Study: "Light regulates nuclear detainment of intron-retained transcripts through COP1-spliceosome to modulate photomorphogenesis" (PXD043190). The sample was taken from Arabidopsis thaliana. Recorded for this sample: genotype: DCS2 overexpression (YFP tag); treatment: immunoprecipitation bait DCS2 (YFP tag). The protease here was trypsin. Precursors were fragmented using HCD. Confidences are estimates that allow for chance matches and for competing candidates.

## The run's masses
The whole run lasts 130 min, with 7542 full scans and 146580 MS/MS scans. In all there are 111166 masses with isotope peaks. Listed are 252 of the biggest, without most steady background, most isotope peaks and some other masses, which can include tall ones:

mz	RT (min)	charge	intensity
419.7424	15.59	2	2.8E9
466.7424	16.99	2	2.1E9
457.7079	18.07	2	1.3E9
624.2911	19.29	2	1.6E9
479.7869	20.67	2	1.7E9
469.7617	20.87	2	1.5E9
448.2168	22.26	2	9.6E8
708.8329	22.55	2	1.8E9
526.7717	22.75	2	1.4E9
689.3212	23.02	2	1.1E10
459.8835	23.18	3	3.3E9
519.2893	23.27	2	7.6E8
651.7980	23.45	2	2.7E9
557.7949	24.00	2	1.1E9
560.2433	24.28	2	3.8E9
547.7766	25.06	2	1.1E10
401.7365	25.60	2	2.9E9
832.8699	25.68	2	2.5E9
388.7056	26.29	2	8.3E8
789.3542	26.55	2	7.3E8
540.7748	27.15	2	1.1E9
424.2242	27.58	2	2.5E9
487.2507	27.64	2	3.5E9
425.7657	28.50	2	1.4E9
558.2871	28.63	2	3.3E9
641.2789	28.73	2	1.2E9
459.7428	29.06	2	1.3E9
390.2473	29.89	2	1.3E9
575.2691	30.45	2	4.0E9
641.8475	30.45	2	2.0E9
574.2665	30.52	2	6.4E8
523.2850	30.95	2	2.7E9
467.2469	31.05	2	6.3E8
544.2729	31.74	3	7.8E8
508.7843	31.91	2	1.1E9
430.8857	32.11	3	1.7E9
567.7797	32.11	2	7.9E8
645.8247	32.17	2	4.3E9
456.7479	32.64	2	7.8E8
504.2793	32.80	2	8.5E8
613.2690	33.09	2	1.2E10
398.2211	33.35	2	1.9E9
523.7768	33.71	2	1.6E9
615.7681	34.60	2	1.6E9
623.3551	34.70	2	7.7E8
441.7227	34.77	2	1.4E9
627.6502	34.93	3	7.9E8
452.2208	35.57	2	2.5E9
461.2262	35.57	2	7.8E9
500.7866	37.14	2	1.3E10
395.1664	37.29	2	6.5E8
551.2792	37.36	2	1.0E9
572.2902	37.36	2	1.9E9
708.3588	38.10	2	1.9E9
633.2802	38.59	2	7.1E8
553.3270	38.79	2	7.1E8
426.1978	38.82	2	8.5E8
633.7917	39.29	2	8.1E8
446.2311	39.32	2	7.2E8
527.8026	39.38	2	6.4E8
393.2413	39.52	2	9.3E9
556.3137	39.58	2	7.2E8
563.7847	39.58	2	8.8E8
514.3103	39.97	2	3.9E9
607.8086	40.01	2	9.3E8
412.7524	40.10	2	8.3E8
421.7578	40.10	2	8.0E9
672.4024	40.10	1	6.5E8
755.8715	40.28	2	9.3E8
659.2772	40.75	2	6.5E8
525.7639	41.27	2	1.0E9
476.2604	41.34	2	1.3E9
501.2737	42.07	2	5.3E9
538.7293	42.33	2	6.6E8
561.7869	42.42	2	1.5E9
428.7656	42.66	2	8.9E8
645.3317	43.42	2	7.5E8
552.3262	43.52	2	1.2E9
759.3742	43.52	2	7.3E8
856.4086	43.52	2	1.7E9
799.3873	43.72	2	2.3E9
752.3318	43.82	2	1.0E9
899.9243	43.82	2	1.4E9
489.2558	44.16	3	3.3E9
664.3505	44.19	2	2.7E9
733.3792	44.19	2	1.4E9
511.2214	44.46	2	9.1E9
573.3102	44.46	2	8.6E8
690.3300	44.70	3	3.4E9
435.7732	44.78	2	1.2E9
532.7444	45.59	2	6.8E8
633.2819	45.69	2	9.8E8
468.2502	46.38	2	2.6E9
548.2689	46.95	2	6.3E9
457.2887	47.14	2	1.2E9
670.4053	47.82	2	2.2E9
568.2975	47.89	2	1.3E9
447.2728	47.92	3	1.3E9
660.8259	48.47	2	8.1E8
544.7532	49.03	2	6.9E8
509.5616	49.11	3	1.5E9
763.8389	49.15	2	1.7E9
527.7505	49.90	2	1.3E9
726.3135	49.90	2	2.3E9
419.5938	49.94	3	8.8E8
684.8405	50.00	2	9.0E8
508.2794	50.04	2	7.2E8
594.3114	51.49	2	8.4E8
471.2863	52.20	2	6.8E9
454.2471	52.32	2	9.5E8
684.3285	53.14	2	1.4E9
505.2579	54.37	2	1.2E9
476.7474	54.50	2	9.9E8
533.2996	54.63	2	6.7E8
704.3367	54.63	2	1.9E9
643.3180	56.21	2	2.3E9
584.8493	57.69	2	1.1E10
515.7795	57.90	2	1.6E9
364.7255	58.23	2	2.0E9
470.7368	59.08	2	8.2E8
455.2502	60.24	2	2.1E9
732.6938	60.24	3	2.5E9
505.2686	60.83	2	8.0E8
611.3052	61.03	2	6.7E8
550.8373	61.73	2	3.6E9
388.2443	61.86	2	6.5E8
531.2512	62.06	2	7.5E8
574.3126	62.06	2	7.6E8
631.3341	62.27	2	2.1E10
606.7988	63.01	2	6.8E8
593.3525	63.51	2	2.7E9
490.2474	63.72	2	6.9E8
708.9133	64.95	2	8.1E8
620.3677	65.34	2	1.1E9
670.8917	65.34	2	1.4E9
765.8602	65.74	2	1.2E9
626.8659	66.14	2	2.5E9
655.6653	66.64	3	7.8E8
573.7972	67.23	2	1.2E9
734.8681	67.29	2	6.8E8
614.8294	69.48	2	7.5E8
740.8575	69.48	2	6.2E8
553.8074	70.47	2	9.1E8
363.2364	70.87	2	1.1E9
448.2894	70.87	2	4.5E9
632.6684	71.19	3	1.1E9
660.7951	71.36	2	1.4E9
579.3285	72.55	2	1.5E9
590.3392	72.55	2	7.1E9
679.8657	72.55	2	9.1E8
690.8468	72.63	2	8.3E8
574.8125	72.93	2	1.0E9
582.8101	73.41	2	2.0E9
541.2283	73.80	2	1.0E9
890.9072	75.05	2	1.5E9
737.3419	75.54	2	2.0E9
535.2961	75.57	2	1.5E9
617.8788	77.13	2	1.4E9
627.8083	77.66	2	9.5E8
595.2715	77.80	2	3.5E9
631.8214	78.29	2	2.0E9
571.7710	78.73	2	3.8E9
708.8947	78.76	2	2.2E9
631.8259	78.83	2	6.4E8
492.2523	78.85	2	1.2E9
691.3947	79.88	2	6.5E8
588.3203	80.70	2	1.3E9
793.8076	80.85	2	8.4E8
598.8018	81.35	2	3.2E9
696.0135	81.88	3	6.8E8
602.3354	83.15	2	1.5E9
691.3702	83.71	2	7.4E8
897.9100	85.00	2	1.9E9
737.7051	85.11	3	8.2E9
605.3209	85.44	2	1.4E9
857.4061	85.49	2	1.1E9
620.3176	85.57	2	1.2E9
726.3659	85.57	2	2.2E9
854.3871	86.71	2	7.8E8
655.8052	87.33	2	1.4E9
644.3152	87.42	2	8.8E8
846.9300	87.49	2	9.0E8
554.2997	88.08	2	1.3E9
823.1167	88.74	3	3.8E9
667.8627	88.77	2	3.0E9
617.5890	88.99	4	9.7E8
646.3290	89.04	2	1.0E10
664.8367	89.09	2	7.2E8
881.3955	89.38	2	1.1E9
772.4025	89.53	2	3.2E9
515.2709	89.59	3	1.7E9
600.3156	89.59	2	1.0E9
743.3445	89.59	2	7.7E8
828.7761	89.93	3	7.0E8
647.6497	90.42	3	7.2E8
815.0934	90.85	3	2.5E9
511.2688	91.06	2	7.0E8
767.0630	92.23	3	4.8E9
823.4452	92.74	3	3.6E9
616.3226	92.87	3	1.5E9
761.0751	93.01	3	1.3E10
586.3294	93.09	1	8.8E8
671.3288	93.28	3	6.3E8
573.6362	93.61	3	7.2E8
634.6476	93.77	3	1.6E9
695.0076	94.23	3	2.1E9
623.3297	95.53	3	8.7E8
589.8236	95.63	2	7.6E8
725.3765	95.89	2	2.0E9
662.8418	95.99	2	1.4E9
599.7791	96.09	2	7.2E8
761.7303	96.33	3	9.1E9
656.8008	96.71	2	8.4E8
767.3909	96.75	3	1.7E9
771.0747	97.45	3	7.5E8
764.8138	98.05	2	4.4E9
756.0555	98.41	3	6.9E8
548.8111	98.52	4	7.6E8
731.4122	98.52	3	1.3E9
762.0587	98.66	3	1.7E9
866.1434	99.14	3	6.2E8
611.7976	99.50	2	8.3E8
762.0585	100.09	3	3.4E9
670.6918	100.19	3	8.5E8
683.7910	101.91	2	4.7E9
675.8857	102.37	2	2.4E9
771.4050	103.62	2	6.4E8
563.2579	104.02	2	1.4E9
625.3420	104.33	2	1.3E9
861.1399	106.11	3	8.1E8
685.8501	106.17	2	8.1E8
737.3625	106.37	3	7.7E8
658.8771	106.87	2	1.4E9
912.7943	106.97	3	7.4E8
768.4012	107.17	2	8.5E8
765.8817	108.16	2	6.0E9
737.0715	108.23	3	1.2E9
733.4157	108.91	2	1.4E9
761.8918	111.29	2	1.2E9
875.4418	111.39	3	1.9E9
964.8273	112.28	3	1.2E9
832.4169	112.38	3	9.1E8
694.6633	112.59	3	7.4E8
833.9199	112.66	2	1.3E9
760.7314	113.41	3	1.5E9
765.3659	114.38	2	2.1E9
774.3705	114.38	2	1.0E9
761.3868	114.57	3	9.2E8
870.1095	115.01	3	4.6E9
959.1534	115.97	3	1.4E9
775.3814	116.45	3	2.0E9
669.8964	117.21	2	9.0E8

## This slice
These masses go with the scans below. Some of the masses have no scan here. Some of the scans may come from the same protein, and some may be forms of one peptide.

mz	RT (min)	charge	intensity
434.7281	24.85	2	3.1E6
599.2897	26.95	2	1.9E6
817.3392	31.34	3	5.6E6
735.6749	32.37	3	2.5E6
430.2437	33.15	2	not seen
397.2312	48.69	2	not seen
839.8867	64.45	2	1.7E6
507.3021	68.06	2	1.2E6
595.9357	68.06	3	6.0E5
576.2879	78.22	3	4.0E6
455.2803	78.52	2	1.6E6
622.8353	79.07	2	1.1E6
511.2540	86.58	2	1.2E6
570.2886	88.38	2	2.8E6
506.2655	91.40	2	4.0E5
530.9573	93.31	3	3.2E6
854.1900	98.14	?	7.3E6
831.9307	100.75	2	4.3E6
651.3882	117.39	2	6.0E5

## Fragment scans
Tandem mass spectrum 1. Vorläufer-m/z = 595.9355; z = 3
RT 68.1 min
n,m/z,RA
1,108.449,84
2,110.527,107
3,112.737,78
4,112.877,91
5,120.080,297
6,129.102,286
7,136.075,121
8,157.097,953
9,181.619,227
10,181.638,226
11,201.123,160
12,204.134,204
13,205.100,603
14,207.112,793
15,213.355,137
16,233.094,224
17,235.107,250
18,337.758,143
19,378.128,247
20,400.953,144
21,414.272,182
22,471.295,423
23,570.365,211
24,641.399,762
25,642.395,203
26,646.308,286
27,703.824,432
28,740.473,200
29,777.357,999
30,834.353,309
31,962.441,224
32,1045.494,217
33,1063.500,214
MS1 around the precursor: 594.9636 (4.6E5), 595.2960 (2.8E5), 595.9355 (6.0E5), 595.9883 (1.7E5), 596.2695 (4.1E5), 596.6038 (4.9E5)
Ranking: {"TMFDDLTKDDQDSVR": 0.90}
Marked peaks: F immonium at 120.08, a2 at 205.10, b2 at 233.09, FDD internal at 378.13, y11^2 at 646.31, y12^2 at 703.82, y13^2 at 777.36, y7 at 834.35, y8 at 962.44, y9-18 at 1045.49, y9 at 1063.50

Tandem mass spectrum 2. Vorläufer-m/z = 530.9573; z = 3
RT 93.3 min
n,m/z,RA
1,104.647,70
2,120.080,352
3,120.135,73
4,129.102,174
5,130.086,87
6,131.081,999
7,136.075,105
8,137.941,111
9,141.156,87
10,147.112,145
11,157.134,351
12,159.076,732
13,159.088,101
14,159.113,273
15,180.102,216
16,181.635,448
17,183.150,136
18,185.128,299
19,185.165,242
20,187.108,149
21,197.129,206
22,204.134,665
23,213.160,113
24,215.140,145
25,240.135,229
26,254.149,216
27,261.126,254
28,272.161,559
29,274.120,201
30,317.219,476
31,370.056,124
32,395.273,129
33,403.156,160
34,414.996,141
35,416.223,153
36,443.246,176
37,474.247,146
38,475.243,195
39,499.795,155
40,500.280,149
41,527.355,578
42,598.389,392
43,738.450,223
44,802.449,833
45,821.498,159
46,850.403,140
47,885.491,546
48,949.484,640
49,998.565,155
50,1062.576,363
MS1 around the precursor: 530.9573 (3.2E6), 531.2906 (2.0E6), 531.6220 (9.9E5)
Ranking: {"SALASVIM[+15.9949]GM[+15.9949]APILGK": 0.99}
Marked peaks: y1-18 at 129.10, y1-17 at 130.09, a2 at 131.08, y1 at 147.11, AL-28 internal at 157.13, b2 at 159.08, y3^2 at 159.11, AL internal at 185.13, VI-28 internal at 185.17, y2-17 at 187.11, y2 at 204.13, VI internal at 213.16, b3-18 at 254.15, IM[+15.9949] internal at 261.13, b3 at 272.16, y3 at 317.22, y9-64^2 at 443.25, y9^2 at 475.24, y5 at 527.36, y6 at 598.39, y8-64 at 738.45, y8 at 802.45, y9-64 at 885.49, y9 at 949.48, y10-64 at 998.57, y10 at 1062.58

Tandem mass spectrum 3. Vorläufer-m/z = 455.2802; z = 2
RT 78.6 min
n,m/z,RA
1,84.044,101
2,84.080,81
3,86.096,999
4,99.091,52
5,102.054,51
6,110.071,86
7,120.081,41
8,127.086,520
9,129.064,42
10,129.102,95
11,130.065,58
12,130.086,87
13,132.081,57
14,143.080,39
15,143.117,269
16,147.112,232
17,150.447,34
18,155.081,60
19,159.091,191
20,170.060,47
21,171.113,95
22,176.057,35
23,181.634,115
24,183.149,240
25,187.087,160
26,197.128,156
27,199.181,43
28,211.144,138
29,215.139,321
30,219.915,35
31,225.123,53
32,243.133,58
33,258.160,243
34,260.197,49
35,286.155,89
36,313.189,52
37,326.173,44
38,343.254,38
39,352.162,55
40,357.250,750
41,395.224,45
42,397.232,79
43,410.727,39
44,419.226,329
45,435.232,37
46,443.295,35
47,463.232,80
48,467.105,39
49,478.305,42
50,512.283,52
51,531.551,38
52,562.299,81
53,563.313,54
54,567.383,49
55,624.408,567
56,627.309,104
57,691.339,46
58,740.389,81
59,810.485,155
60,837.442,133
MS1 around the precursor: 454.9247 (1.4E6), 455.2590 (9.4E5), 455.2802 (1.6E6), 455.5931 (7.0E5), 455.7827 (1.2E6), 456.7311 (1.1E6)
Ranking: {"VWGPLPLK": 0.99}
Marked peaks: K-17 immonium at 84.08, L/I immonium at 86.10, GP-28 internal at 127.09, y1-18 at 129.10, y1-17 at 130.09, y1 at 147.11, GP internal at 155.08, W immonium at 159.09, PL-28 internal at 183.15, PL internal at 211.14, a2 at 258.16, y2 at 260.20, b2 at 286.16, y3 at 357.25, y7-17^2 at 397.23, y5 at 567.38, y6 at 624.41, y7 at 810.49

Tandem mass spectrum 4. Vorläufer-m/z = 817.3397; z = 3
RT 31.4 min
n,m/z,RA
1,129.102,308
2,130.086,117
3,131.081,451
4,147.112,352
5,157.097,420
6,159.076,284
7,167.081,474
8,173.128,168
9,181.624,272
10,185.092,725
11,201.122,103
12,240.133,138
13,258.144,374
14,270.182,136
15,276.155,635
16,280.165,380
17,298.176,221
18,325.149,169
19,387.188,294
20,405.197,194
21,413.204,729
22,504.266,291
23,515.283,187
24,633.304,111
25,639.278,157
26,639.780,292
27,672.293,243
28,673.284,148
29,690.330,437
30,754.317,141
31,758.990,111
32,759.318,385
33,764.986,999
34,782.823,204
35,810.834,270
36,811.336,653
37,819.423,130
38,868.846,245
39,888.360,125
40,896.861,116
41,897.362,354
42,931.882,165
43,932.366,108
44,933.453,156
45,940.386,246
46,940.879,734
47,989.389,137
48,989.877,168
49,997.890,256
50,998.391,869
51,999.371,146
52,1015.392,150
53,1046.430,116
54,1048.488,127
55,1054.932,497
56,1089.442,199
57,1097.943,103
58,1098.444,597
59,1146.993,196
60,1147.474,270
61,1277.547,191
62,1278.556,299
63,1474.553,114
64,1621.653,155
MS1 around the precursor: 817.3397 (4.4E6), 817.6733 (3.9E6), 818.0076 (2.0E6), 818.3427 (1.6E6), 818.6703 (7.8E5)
Ranking: {"SAPSLDSGDGGGGDGGDDDKGEVEEK": 0.99}
Marked peaks: y1-18 at 129.10, y1-17 at 130.09, a2 at 131.08, y1 at 147.11, b2 at 159.08, y2-18 at 258.14, y2 at 276.16, PSL-18 internal at 280.17, PSL internal at 298.18, b4-18 at 325.15, y3-18 at 387.19, y3 at 405.20, PSLD internal at 413.20, y4 at 504.27, y5 at 633.30, y12^2 at 639.28, y6 at 690.33, y17^2 at 810.83, parent-18^3 at 811.34, y19^2 at 896.86, y8 at 933.45, y21^2 at 997.89, y9 at 1048.49, y23-17^2 at 1089.44, y23^2 at 1097.94, y12 at 1277.55, y12+i at 1278.56

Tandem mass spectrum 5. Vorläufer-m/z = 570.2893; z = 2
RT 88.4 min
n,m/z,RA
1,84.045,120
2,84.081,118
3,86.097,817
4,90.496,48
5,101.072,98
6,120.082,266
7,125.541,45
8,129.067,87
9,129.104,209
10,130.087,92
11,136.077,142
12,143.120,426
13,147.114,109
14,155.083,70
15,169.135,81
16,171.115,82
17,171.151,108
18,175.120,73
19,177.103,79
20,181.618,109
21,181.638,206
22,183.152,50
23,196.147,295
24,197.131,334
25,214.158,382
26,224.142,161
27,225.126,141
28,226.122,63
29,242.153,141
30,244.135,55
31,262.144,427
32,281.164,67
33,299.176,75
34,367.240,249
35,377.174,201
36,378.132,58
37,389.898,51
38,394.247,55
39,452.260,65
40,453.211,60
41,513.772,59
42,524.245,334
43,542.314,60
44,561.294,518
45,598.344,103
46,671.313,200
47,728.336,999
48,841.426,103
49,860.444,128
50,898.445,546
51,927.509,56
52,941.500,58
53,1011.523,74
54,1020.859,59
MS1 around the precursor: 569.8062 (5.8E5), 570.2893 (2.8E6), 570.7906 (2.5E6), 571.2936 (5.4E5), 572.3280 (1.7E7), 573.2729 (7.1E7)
Ranking: {"QLGIGFFDDK": 0.99}
Marked peaks: Q-17 immonium at 84.05, K-17 immonium at 84.08, L/I immonium at 86.10, a1 at 101.07, F immonium at 120.08, y1-18 at 129.10, y1-17 at 130.09, LG-28 internal at 143.12, y1 at 147.11, LG internal at 171.12, a2 at 214.16, b2-18 at 224.14, b2-17 at 225.13, b2 at 242.15, y2-18 at 244.14, y2 at 262.14, b3-18 at 281.16, b3 at 299.18, y3 at 377.17, b4-18 at 394.25, b5-17 at 452.26, y4 at 524.25, parent-18^2 at 561.29, b6-18 at 598.34, y5 at 671.31, y6 at 728.34, y7 at 841.43, b8-18 at 860.44, y8 at 898.45, y9 at 1011.52

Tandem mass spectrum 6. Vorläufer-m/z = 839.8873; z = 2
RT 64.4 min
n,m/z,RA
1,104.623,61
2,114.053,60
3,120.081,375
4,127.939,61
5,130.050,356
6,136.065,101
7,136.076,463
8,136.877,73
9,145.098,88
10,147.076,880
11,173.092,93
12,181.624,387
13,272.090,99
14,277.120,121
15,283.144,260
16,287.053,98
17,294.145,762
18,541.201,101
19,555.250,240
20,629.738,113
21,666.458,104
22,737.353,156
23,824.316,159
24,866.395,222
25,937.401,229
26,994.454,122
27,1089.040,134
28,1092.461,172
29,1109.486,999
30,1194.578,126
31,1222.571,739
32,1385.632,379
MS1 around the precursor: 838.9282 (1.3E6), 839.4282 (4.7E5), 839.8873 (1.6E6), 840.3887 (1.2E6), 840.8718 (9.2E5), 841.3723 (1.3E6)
Ranking: {"TALANEHEQDIYFQ": 0.99}
Marked peaks: F immonium at 120.08, y1-17 at 130.05, Y immonium at 136.08, a2 at 145.10, y1 at 147.08, b2 at 173.09, y2-17 at 277.12, y2 at 294.15, b10^2 at 555.25, b7 at 737.35, b8 at 866.40, b9 at 994.45, b10-17 at 1092.46, b10 at 1109.49, a11 at 1194.58, b11 at 1222.57, b12 at 1385.63

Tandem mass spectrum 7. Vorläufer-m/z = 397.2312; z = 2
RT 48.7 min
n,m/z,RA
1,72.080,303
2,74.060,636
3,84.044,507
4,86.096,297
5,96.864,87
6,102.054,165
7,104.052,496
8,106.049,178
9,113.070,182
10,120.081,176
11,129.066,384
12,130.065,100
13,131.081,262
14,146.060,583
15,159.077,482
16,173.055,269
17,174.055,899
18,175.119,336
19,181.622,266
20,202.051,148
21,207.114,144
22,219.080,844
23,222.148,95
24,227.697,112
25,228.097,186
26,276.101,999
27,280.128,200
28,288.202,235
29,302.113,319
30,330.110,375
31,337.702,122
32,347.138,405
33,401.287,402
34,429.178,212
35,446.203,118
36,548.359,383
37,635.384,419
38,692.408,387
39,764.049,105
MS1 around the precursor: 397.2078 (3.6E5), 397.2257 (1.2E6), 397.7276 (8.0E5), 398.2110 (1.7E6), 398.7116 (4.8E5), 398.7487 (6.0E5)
Ranking: {"TGSFLLR": 0.99}
Marked peaks: a1 at 74.06, L/I immonium at 86.10, F immonium at 120.08, a2 at 131.08, b2 at 159.08, y1 at 175.12, b3-18 at 228.10, y2 at 288.20, y6-18^2 at 337.70, y3 at 401.29, y4 at 548.36, y5 at 635.38, y6 at 692.41

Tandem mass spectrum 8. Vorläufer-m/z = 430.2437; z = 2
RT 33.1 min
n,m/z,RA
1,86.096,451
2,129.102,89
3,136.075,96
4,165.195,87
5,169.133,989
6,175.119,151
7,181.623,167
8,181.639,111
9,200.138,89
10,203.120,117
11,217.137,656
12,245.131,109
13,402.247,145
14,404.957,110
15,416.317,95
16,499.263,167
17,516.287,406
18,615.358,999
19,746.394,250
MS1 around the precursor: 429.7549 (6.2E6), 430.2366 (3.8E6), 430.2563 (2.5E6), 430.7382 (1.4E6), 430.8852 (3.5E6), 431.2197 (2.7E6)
Ranking: {"LMVNGVAR": 0.99}
Marked peaks: L/I immonium at 86.10, y1 at 175.12, a2 at 217.14, b2 at 245.13, y4 at 402.25, y5-17 at 499.26, y5 at 516.29, y6 at 615.36, y7 at 746.39

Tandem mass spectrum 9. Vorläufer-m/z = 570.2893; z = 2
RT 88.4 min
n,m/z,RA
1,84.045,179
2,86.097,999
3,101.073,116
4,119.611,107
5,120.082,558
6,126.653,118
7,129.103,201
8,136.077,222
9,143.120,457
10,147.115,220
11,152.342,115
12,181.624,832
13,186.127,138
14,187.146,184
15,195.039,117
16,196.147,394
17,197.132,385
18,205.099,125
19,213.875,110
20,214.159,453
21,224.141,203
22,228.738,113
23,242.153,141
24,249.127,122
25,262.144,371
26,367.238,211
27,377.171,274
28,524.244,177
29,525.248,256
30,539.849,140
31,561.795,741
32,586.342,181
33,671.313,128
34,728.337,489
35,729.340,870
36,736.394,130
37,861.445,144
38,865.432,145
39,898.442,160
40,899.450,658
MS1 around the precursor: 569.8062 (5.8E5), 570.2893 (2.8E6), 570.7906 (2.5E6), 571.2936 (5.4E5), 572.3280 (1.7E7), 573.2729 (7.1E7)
The same precursor as scan 5 and at about the same time. Shared peaks include that scan's b2, y1, y2, y3, y4, y5, y6 and y8.
Ranking: {"QLGIGFFDDK": 0.99}
Marked peaks: Q-17 immonium at 84.05, L/I immonium at 86.10, a1 at 101.07, F immonium at 120.08, y1-18 at 129.10, y1 at 147.12, a2 at 214.16, b2-18 at 224.14, b2 at 242.15, y2 at 262.14, y3 at 377.17, y4 at 524.24, y5 at 671.31, y6 at 728.34, y8 at 898.44

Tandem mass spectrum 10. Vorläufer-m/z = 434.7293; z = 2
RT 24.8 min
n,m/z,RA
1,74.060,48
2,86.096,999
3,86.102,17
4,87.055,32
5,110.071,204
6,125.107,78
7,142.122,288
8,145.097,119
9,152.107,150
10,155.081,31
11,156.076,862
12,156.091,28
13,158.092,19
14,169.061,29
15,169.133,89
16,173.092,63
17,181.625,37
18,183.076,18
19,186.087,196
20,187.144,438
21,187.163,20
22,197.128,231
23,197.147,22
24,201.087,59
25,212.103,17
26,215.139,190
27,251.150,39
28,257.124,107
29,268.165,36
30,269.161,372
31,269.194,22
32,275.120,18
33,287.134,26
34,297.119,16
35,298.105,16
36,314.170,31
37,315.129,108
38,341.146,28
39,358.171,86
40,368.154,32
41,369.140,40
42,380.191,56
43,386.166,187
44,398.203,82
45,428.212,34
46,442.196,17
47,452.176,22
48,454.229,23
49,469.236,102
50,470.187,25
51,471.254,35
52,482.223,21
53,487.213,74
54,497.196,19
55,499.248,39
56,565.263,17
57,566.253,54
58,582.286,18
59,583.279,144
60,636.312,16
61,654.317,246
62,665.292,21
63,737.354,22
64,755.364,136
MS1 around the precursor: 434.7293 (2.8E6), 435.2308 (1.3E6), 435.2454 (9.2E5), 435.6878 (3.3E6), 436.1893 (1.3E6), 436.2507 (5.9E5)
Ranking: {"LTANAEIH": 0.99}
Marked peaks: T immonium at 74.06, L/I immonium at 86.10, N immonium at 87.06, H immonium at 110.07, TA-28 internal at 145.10, TA-18 internal at 155.08, y1 at 156.08, AN-28 internal at 158.09, TA internal at 173.09, AE-18 internal at 183.08, AN internal at 186.09, a2 at 187.14, b2-18 at 197.13, AE internal at 201.09, b2 at 215.14, y2-18 at 251.15, ANA internal at 257.12, b3-18 at 268.17, y2 at 269.16, TAN internal at 287.13, NAE-18 internal at 297.12, AEI internal at 314.17, NAE internal at 315.13, TANA internal at 358.17, y3-18 at 380.19, ANAE internal at 386.17, y3 at 398.20, NAEI internal at 428.21, b5-17 at 454.23, y4 at 469.24, b5 at 471.25, y5-18 at 565.26, y5-17 at 566.25, b6-18 at 582.29, y5 at 583.28, y6-18 at 636.31, y6 at 654.32, y7-18 at 737.35, y7 at 755.36

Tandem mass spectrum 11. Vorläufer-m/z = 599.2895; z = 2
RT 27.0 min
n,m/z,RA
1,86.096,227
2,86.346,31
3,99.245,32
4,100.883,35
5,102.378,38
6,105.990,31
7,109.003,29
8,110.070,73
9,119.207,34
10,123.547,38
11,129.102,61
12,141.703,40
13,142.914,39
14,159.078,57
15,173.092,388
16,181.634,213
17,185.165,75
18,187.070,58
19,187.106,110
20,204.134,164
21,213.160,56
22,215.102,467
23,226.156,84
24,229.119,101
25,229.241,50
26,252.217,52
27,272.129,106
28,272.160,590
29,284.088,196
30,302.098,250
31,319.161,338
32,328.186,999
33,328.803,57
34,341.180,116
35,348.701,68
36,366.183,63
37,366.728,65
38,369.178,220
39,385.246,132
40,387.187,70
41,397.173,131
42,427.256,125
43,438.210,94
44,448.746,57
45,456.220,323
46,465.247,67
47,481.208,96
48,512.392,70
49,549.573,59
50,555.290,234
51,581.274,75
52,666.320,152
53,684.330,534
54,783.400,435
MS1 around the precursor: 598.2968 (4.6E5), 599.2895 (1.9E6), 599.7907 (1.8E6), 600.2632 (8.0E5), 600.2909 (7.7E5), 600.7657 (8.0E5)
Ranking: {"EGDLVEVHN[+0.9840]GK": 0.99}
Marked peaks: L/I immonium at 86.10, H immonium at 110.07, y1-18 at 129.10, a2 at 159.08, LV-28 internal at 185.17, b2 at 187.07, y2-17 at 187.11, y2 at 204.13, LV internal at 213.16, DL internal at 229.12, b3-18 at 284.09, b3 at 302.10, y3 at 319.16, DLV internal at 328.19, b4-18 at 397.17, y4-18 at 438.21, y8^2 at 448.75, y4 at 456.22, VEVH internal at 465.25, y5 at 555.29, y6-18 at 666.32, y6 at 684.33, y7 at 783.40

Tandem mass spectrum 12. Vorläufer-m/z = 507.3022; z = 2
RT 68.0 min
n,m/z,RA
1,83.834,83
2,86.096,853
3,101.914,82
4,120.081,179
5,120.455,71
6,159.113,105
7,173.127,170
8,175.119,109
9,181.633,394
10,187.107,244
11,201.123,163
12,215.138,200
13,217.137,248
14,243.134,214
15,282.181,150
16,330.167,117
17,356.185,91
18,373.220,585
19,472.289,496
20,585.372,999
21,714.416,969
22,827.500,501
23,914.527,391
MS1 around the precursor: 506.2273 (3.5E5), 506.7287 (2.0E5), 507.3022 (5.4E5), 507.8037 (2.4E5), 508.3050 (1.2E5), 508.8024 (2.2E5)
Ranking: {"VSLELVPTR": 0.99}
Marked peaks: L/I immonium at 86.10, a2 at 159.11, SL-28 internal at 173.13, y1 at 175.12, b2 at 187.11, SL internal at 201.12, LE-28 internal at 215.14, LE internal at 243.13, b3-18 at 282.18, SLE internal at 330.17, y3 at 373.22, y4 at 472.29, y5 at 585.37, y6 at 714.42, y7 at 827.50, y8 at 914.53

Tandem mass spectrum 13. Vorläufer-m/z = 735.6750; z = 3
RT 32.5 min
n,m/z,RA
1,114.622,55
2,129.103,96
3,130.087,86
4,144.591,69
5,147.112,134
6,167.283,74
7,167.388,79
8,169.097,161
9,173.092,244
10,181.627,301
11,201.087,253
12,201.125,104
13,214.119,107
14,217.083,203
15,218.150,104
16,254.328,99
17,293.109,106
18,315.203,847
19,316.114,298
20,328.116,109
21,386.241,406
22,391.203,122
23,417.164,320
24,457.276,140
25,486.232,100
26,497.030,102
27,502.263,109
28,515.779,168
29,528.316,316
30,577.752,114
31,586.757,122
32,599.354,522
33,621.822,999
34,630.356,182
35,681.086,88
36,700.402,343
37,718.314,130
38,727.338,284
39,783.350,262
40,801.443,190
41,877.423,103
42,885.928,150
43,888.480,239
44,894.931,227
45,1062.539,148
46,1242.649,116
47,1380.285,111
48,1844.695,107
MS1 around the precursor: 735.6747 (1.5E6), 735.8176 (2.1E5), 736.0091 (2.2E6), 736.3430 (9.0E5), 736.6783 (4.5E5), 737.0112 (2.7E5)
Ranking: {"AEDTPPATASSDSSSTTAAAAPAK": 0.99}
Marked peaks: y1-18 at 129.10, y1-17 at 130.09, y1 at 147.11, PA internal at 169.10, a2 at 173.09, b2 at 201.09, y2-17 at 201.13, AAA internal at 214.12, DT internal at 217.08, y2 at 218.15, y3 at 315.20, b3 at 316.11, y4 at 386.24, b4 at 417.16, y5 at 457.28, y6 at 528.32, y7 at 599.35, y8 at 700.40, b8 at 783.35, y9 at 801.44, y20-18^2 at 885.93, y10 at 888.48, y20^2 at 894.93, y12 at 1062.54

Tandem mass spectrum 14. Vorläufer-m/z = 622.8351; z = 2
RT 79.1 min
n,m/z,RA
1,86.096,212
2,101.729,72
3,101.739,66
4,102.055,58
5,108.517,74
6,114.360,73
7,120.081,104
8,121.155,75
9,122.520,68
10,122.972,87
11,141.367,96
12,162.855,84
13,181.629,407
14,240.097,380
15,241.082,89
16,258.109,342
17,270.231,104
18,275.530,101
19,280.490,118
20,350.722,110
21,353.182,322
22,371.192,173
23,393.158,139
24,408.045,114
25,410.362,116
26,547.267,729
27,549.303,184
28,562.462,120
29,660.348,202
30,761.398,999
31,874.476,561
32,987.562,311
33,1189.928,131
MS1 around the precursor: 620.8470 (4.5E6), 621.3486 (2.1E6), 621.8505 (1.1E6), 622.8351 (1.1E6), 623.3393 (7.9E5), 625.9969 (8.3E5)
Ranking: {"EQLITIPMGSR": 0.99}
Marked peaks: L/I immonium at 86.10, a1 at 102.06, b2-18 at 240.10, b2-17 at 241.08, b2 at 258.11, b3-18 at 353.18, b3 at 371.19, y5 at 547.27, y10-18^2 at 549.30, y6 at 660.35, y7 at 761.40, y8 at 874.48, y9 at 987.56

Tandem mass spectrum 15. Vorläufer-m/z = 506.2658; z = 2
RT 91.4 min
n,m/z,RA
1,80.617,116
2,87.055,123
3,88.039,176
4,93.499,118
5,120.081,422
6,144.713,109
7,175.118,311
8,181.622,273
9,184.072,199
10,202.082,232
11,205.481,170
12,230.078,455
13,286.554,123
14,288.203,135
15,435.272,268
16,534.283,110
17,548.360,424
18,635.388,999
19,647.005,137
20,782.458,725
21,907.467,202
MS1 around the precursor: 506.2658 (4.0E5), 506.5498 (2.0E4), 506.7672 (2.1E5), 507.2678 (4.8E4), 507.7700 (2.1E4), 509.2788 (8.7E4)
Ranking: {"NDFSLFLR": 0.99}
Marked peaks: a1 at 87.06, D immonium at 88.04, F immonium at 120.08, y1 at 175.12, a2 at 202.08, b2 at 230.08, y2 at 288.20, y3 at 435.27, y4 at 548.36, y5 at 635.39, y6 at 782.46

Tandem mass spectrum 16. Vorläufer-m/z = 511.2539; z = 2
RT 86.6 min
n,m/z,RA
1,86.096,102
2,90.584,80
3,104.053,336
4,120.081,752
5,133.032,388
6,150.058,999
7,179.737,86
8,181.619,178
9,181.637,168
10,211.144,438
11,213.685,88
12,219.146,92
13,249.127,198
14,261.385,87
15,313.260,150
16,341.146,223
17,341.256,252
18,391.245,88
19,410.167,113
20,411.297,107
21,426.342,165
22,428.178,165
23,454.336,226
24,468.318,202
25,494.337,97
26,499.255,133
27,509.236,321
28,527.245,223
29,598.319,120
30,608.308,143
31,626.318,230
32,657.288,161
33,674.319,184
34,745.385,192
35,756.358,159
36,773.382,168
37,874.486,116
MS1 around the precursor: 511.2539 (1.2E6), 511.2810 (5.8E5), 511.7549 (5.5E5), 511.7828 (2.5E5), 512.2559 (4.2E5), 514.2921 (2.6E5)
Ranking: {"VPENSVFVM": 0.98}
Marked peaks: M immonium at 104.05, F immonium at 120.08, y1 at 150.06, y2 at 249.13, PEN internal at 341.15, PENS internal at 428.18, b5-18 at 509.24, b5 at 527.25, a6 at 598.32, b6-18 at 608.31, b6 at 626.32, a7 at 745.39, b7-17 at 756.36, b7 at 773.38

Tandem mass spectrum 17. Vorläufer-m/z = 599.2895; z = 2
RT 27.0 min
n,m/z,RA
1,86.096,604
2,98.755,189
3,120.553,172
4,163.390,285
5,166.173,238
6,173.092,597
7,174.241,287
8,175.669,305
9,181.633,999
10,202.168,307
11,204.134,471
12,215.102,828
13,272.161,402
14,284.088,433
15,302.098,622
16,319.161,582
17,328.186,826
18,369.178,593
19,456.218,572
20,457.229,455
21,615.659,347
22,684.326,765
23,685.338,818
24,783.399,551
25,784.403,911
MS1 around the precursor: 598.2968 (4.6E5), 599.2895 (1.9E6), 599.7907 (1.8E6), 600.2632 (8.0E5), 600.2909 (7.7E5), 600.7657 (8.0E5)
The same precursor as scan 11 and at about the same time. The peaks in common include scan 11's b3, y2, y3, y4, y6 and y7.
Ranking: {"EGDLVEVHN[+0.9840]GK": 0.95}
Marked peaks: L/I immonium at 86.10, y2 at 204.13, b3-18 at 284.09, b3 at 302.10, y3 at 319.16, DLV internal at 328.19, y4 at 456.22, DLVE internal at 457.23, y6 at 684.33, y7 at 783.40

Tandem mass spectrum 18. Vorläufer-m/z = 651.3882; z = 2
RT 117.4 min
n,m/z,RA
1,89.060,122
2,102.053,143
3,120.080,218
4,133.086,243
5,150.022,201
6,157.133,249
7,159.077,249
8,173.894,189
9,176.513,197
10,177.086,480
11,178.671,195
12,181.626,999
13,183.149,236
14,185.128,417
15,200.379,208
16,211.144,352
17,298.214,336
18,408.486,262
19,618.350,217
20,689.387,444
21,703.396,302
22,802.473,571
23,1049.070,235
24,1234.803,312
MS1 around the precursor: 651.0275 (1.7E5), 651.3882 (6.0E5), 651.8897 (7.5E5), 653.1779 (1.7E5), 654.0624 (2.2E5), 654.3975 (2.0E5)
Ranking: {"LAIIEYVPLLAS": 0.90}
Marked peaks: E immonium at 102.05, a2 at 157.13, y2-18 at 159.08, y2 at 177.09, b2 at 185.13, b3 at 298.21, b6 at 703.40, b7 at 802.47

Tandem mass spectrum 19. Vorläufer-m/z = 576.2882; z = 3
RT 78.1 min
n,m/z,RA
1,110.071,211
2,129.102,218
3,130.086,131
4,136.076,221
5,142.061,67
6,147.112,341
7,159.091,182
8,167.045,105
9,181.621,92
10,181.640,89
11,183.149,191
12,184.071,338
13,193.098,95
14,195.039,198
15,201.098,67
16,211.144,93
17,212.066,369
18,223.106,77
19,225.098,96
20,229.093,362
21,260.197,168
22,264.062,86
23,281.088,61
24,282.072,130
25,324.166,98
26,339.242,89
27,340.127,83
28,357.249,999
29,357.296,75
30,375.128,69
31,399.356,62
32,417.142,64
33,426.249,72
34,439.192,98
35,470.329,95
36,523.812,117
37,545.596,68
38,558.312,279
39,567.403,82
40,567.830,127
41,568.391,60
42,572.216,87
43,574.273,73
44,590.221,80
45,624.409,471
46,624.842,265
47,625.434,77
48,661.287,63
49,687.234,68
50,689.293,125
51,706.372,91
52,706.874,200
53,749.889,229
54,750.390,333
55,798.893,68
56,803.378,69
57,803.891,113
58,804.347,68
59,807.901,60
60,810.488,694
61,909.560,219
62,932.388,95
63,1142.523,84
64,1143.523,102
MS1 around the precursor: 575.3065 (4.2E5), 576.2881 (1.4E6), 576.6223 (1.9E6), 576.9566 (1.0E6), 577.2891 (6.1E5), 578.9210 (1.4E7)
Compared with scan 3, the neutral mass is about 817.30 Da heavier. Shared peaks include scan 3's y1, y2, y3, y6 and y7.
Ranking: {"NNSYDSHVWGPLPLK": 0.99}
Marked peaks: H immonium at 110.07, y1-18 at 129.10, y1-17 at 130.09, Y immonium at 136.08, y1 at 147.11, W immonium at 159.09, PL-28 internal at 183.15, a2 at 201.10, PL internal at 211.14, b2-17 at 212.07, SH internal at 225.10, b2 at 229.09, y2 at 260.20, SHV internal at 324.17, y3-18 at 339.24, DSH internal at 340.13, y3 at 357.25, DSHV internal at 439.19, y4 at 470.33, y9^2 at 523.81, y6 at 624.41, y11^2 at 624.84, y12^2 at 706.37, y13^2 at 749.89, y13^2+i at 750.39, y7 at 810.49, y8 at 909.56

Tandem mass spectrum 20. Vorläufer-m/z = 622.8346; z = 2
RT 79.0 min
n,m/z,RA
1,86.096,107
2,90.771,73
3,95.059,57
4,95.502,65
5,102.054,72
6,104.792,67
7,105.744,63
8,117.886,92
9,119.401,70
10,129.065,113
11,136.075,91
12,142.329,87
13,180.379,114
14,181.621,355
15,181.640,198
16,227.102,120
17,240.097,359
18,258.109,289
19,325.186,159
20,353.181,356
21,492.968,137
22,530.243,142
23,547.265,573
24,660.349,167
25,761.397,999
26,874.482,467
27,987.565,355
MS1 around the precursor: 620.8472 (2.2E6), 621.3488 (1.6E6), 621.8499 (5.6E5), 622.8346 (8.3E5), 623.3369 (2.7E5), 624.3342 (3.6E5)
The same precursor as scan 14 and at about the same time. The peaks in common include scan 14's b2, y5, y6, y7, y8 and y9.
Ranking: {"EQLITIPMGSR": 0.99}
Marked peaks: L/I immonium at 86.10, a1 at 102.05, b2-18 at 240.10, b2 at 258.11, b3-18 at 353.18, y5-17 at 530.24, y5 at 547.27, y6 at 660.35, y7 at 761.40, y8 at 874.48, y9 at 987.57

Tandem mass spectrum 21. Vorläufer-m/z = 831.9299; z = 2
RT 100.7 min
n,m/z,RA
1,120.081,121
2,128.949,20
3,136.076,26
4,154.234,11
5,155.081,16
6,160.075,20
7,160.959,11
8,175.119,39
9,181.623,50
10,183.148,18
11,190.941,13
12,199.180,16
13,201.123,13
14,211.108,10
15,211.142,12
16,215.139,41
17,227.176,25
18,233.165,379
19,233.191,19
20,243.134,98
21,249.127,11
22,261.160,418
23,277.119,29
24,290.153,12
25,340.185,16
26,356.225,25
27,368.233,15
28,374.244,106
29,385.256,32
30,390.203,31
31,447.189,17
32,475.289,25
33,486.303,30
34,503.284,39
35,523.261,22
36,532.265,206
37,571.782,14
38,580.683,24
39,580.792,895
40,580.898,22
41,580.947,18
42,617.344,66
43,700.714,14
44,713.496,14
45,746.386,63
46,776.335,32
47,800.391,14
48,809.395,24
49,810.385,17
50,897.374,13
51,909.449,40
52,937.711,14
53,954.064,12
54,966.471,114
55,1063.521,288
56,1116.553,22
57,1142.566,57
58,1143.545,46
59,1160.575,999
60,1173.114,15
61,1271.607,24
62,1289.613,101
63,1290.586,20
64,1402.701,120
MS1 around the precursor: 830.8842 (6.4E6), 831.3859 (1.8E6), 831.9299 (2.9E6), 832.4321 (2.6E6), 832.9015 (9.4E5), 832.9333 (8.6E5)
Ranking: {"FILEPPGYEMTPIR": 0.99}
Marked peaks: F immonium at 120.08, Y immonium at 136.08, PG internal at 155.08, y1 at 175.12, PI-28 internal at 183.15, IL-28 internal at 199.18, PI internal at 211.14, LE-28 internal at 215.14, IL internal at 227.18, a2 at 233.17, LE internal at 243.13, b2 at 261.16, LEP internal at 340.19, y3-17 at 368.23, b3 at 374.24, y3 at 385.26, PGYE internal at 447.19, a4 at 475.29, y4 at 486.30, b4 at 503.28, y9-18^2 at 523.26, y9^2 at 532.27, y10-18^2 at 571.78, y10^2 at 580.79, y5 at 617.34, y6 at 746.39, y7 at 909.45, y8 at 966.47, y9 at 1063.52, y10-18 at 1142.57, y10-17 at 1143.55, y10 at 1160.58, y11-18 at 1271.61, y11 at 1289.61, y12 at 1402.70

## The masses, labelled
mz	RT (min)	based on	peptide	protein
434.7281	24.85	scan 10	LTANAEIH	EIF(ISO)4E
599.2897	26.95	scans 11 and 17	EGDLVEVHN[+0.9840]GK	PLSP1
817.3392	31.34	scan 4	SAPSLDSGDGGGGDGGDDDKGEVEEK	PLSP1
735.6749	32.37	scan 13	AEDTPPATASSDSSSTTAAAAPAK	PSAE2
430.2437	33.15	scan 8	LMVNGVAR	PLSP1
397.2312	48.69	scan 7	TGSFLLR	XXT5 (or a close relative)
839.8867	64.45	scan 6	TALANEHEQDIYFQ	RABG3A
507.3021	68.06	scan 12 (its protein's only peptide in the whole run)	VSLELVPTR	hypothetical protein (A0A7G2ESV9) (rests on one peptide)
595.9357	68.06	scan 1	TMFDDLTKDDQDSVR	PP2AA1
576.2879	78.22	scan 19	NNSYDSHVWGPLPLK	PLSP1
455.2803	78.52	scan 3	VWGPLPLK	PLSP1
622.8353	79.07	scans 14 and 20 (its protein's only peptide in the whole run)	EQLITIPMGSR	ALPHAC-AD (rests on one peptide)
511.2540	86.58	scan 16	VPENSVFVM	PLSP1
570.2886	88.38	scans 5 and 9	QLGIGFFDDK	PP2AA1
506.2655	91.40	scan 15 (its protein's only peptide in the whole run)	NDFSLFLR	At5g38020 (Q84MB1) (rests on one peptide)
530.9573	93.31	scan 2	SALASVIM[+15.9949]GM[+15.9949]APILGK	PP2AA1
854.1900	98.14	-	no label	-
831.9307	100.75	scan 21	FILEPPGYEMTPIR	PLSP1
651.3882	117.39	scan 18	LAIIEYVPLLAS	PP2AA1

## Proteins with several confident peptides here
- Scans 1, 2, 5, 9 and 18: 4 peptides of Serine/threonine-protein phosphatase 2A 65 kDa regulatory subunit A alpha isoform (PP2AA1, Q38845). These scans cover residues 205-219, 337-352 and 415-436 of its 588 residues.
- Scans 3, 4, 8, 11, 16, 17, 19 and 21: 7 peptides of Chloroplast processing peptidase (PLSP1, Q8H0W1). These scans cover residues 75-100, 198-216, 220-242 and 247-261 of its 291 residues.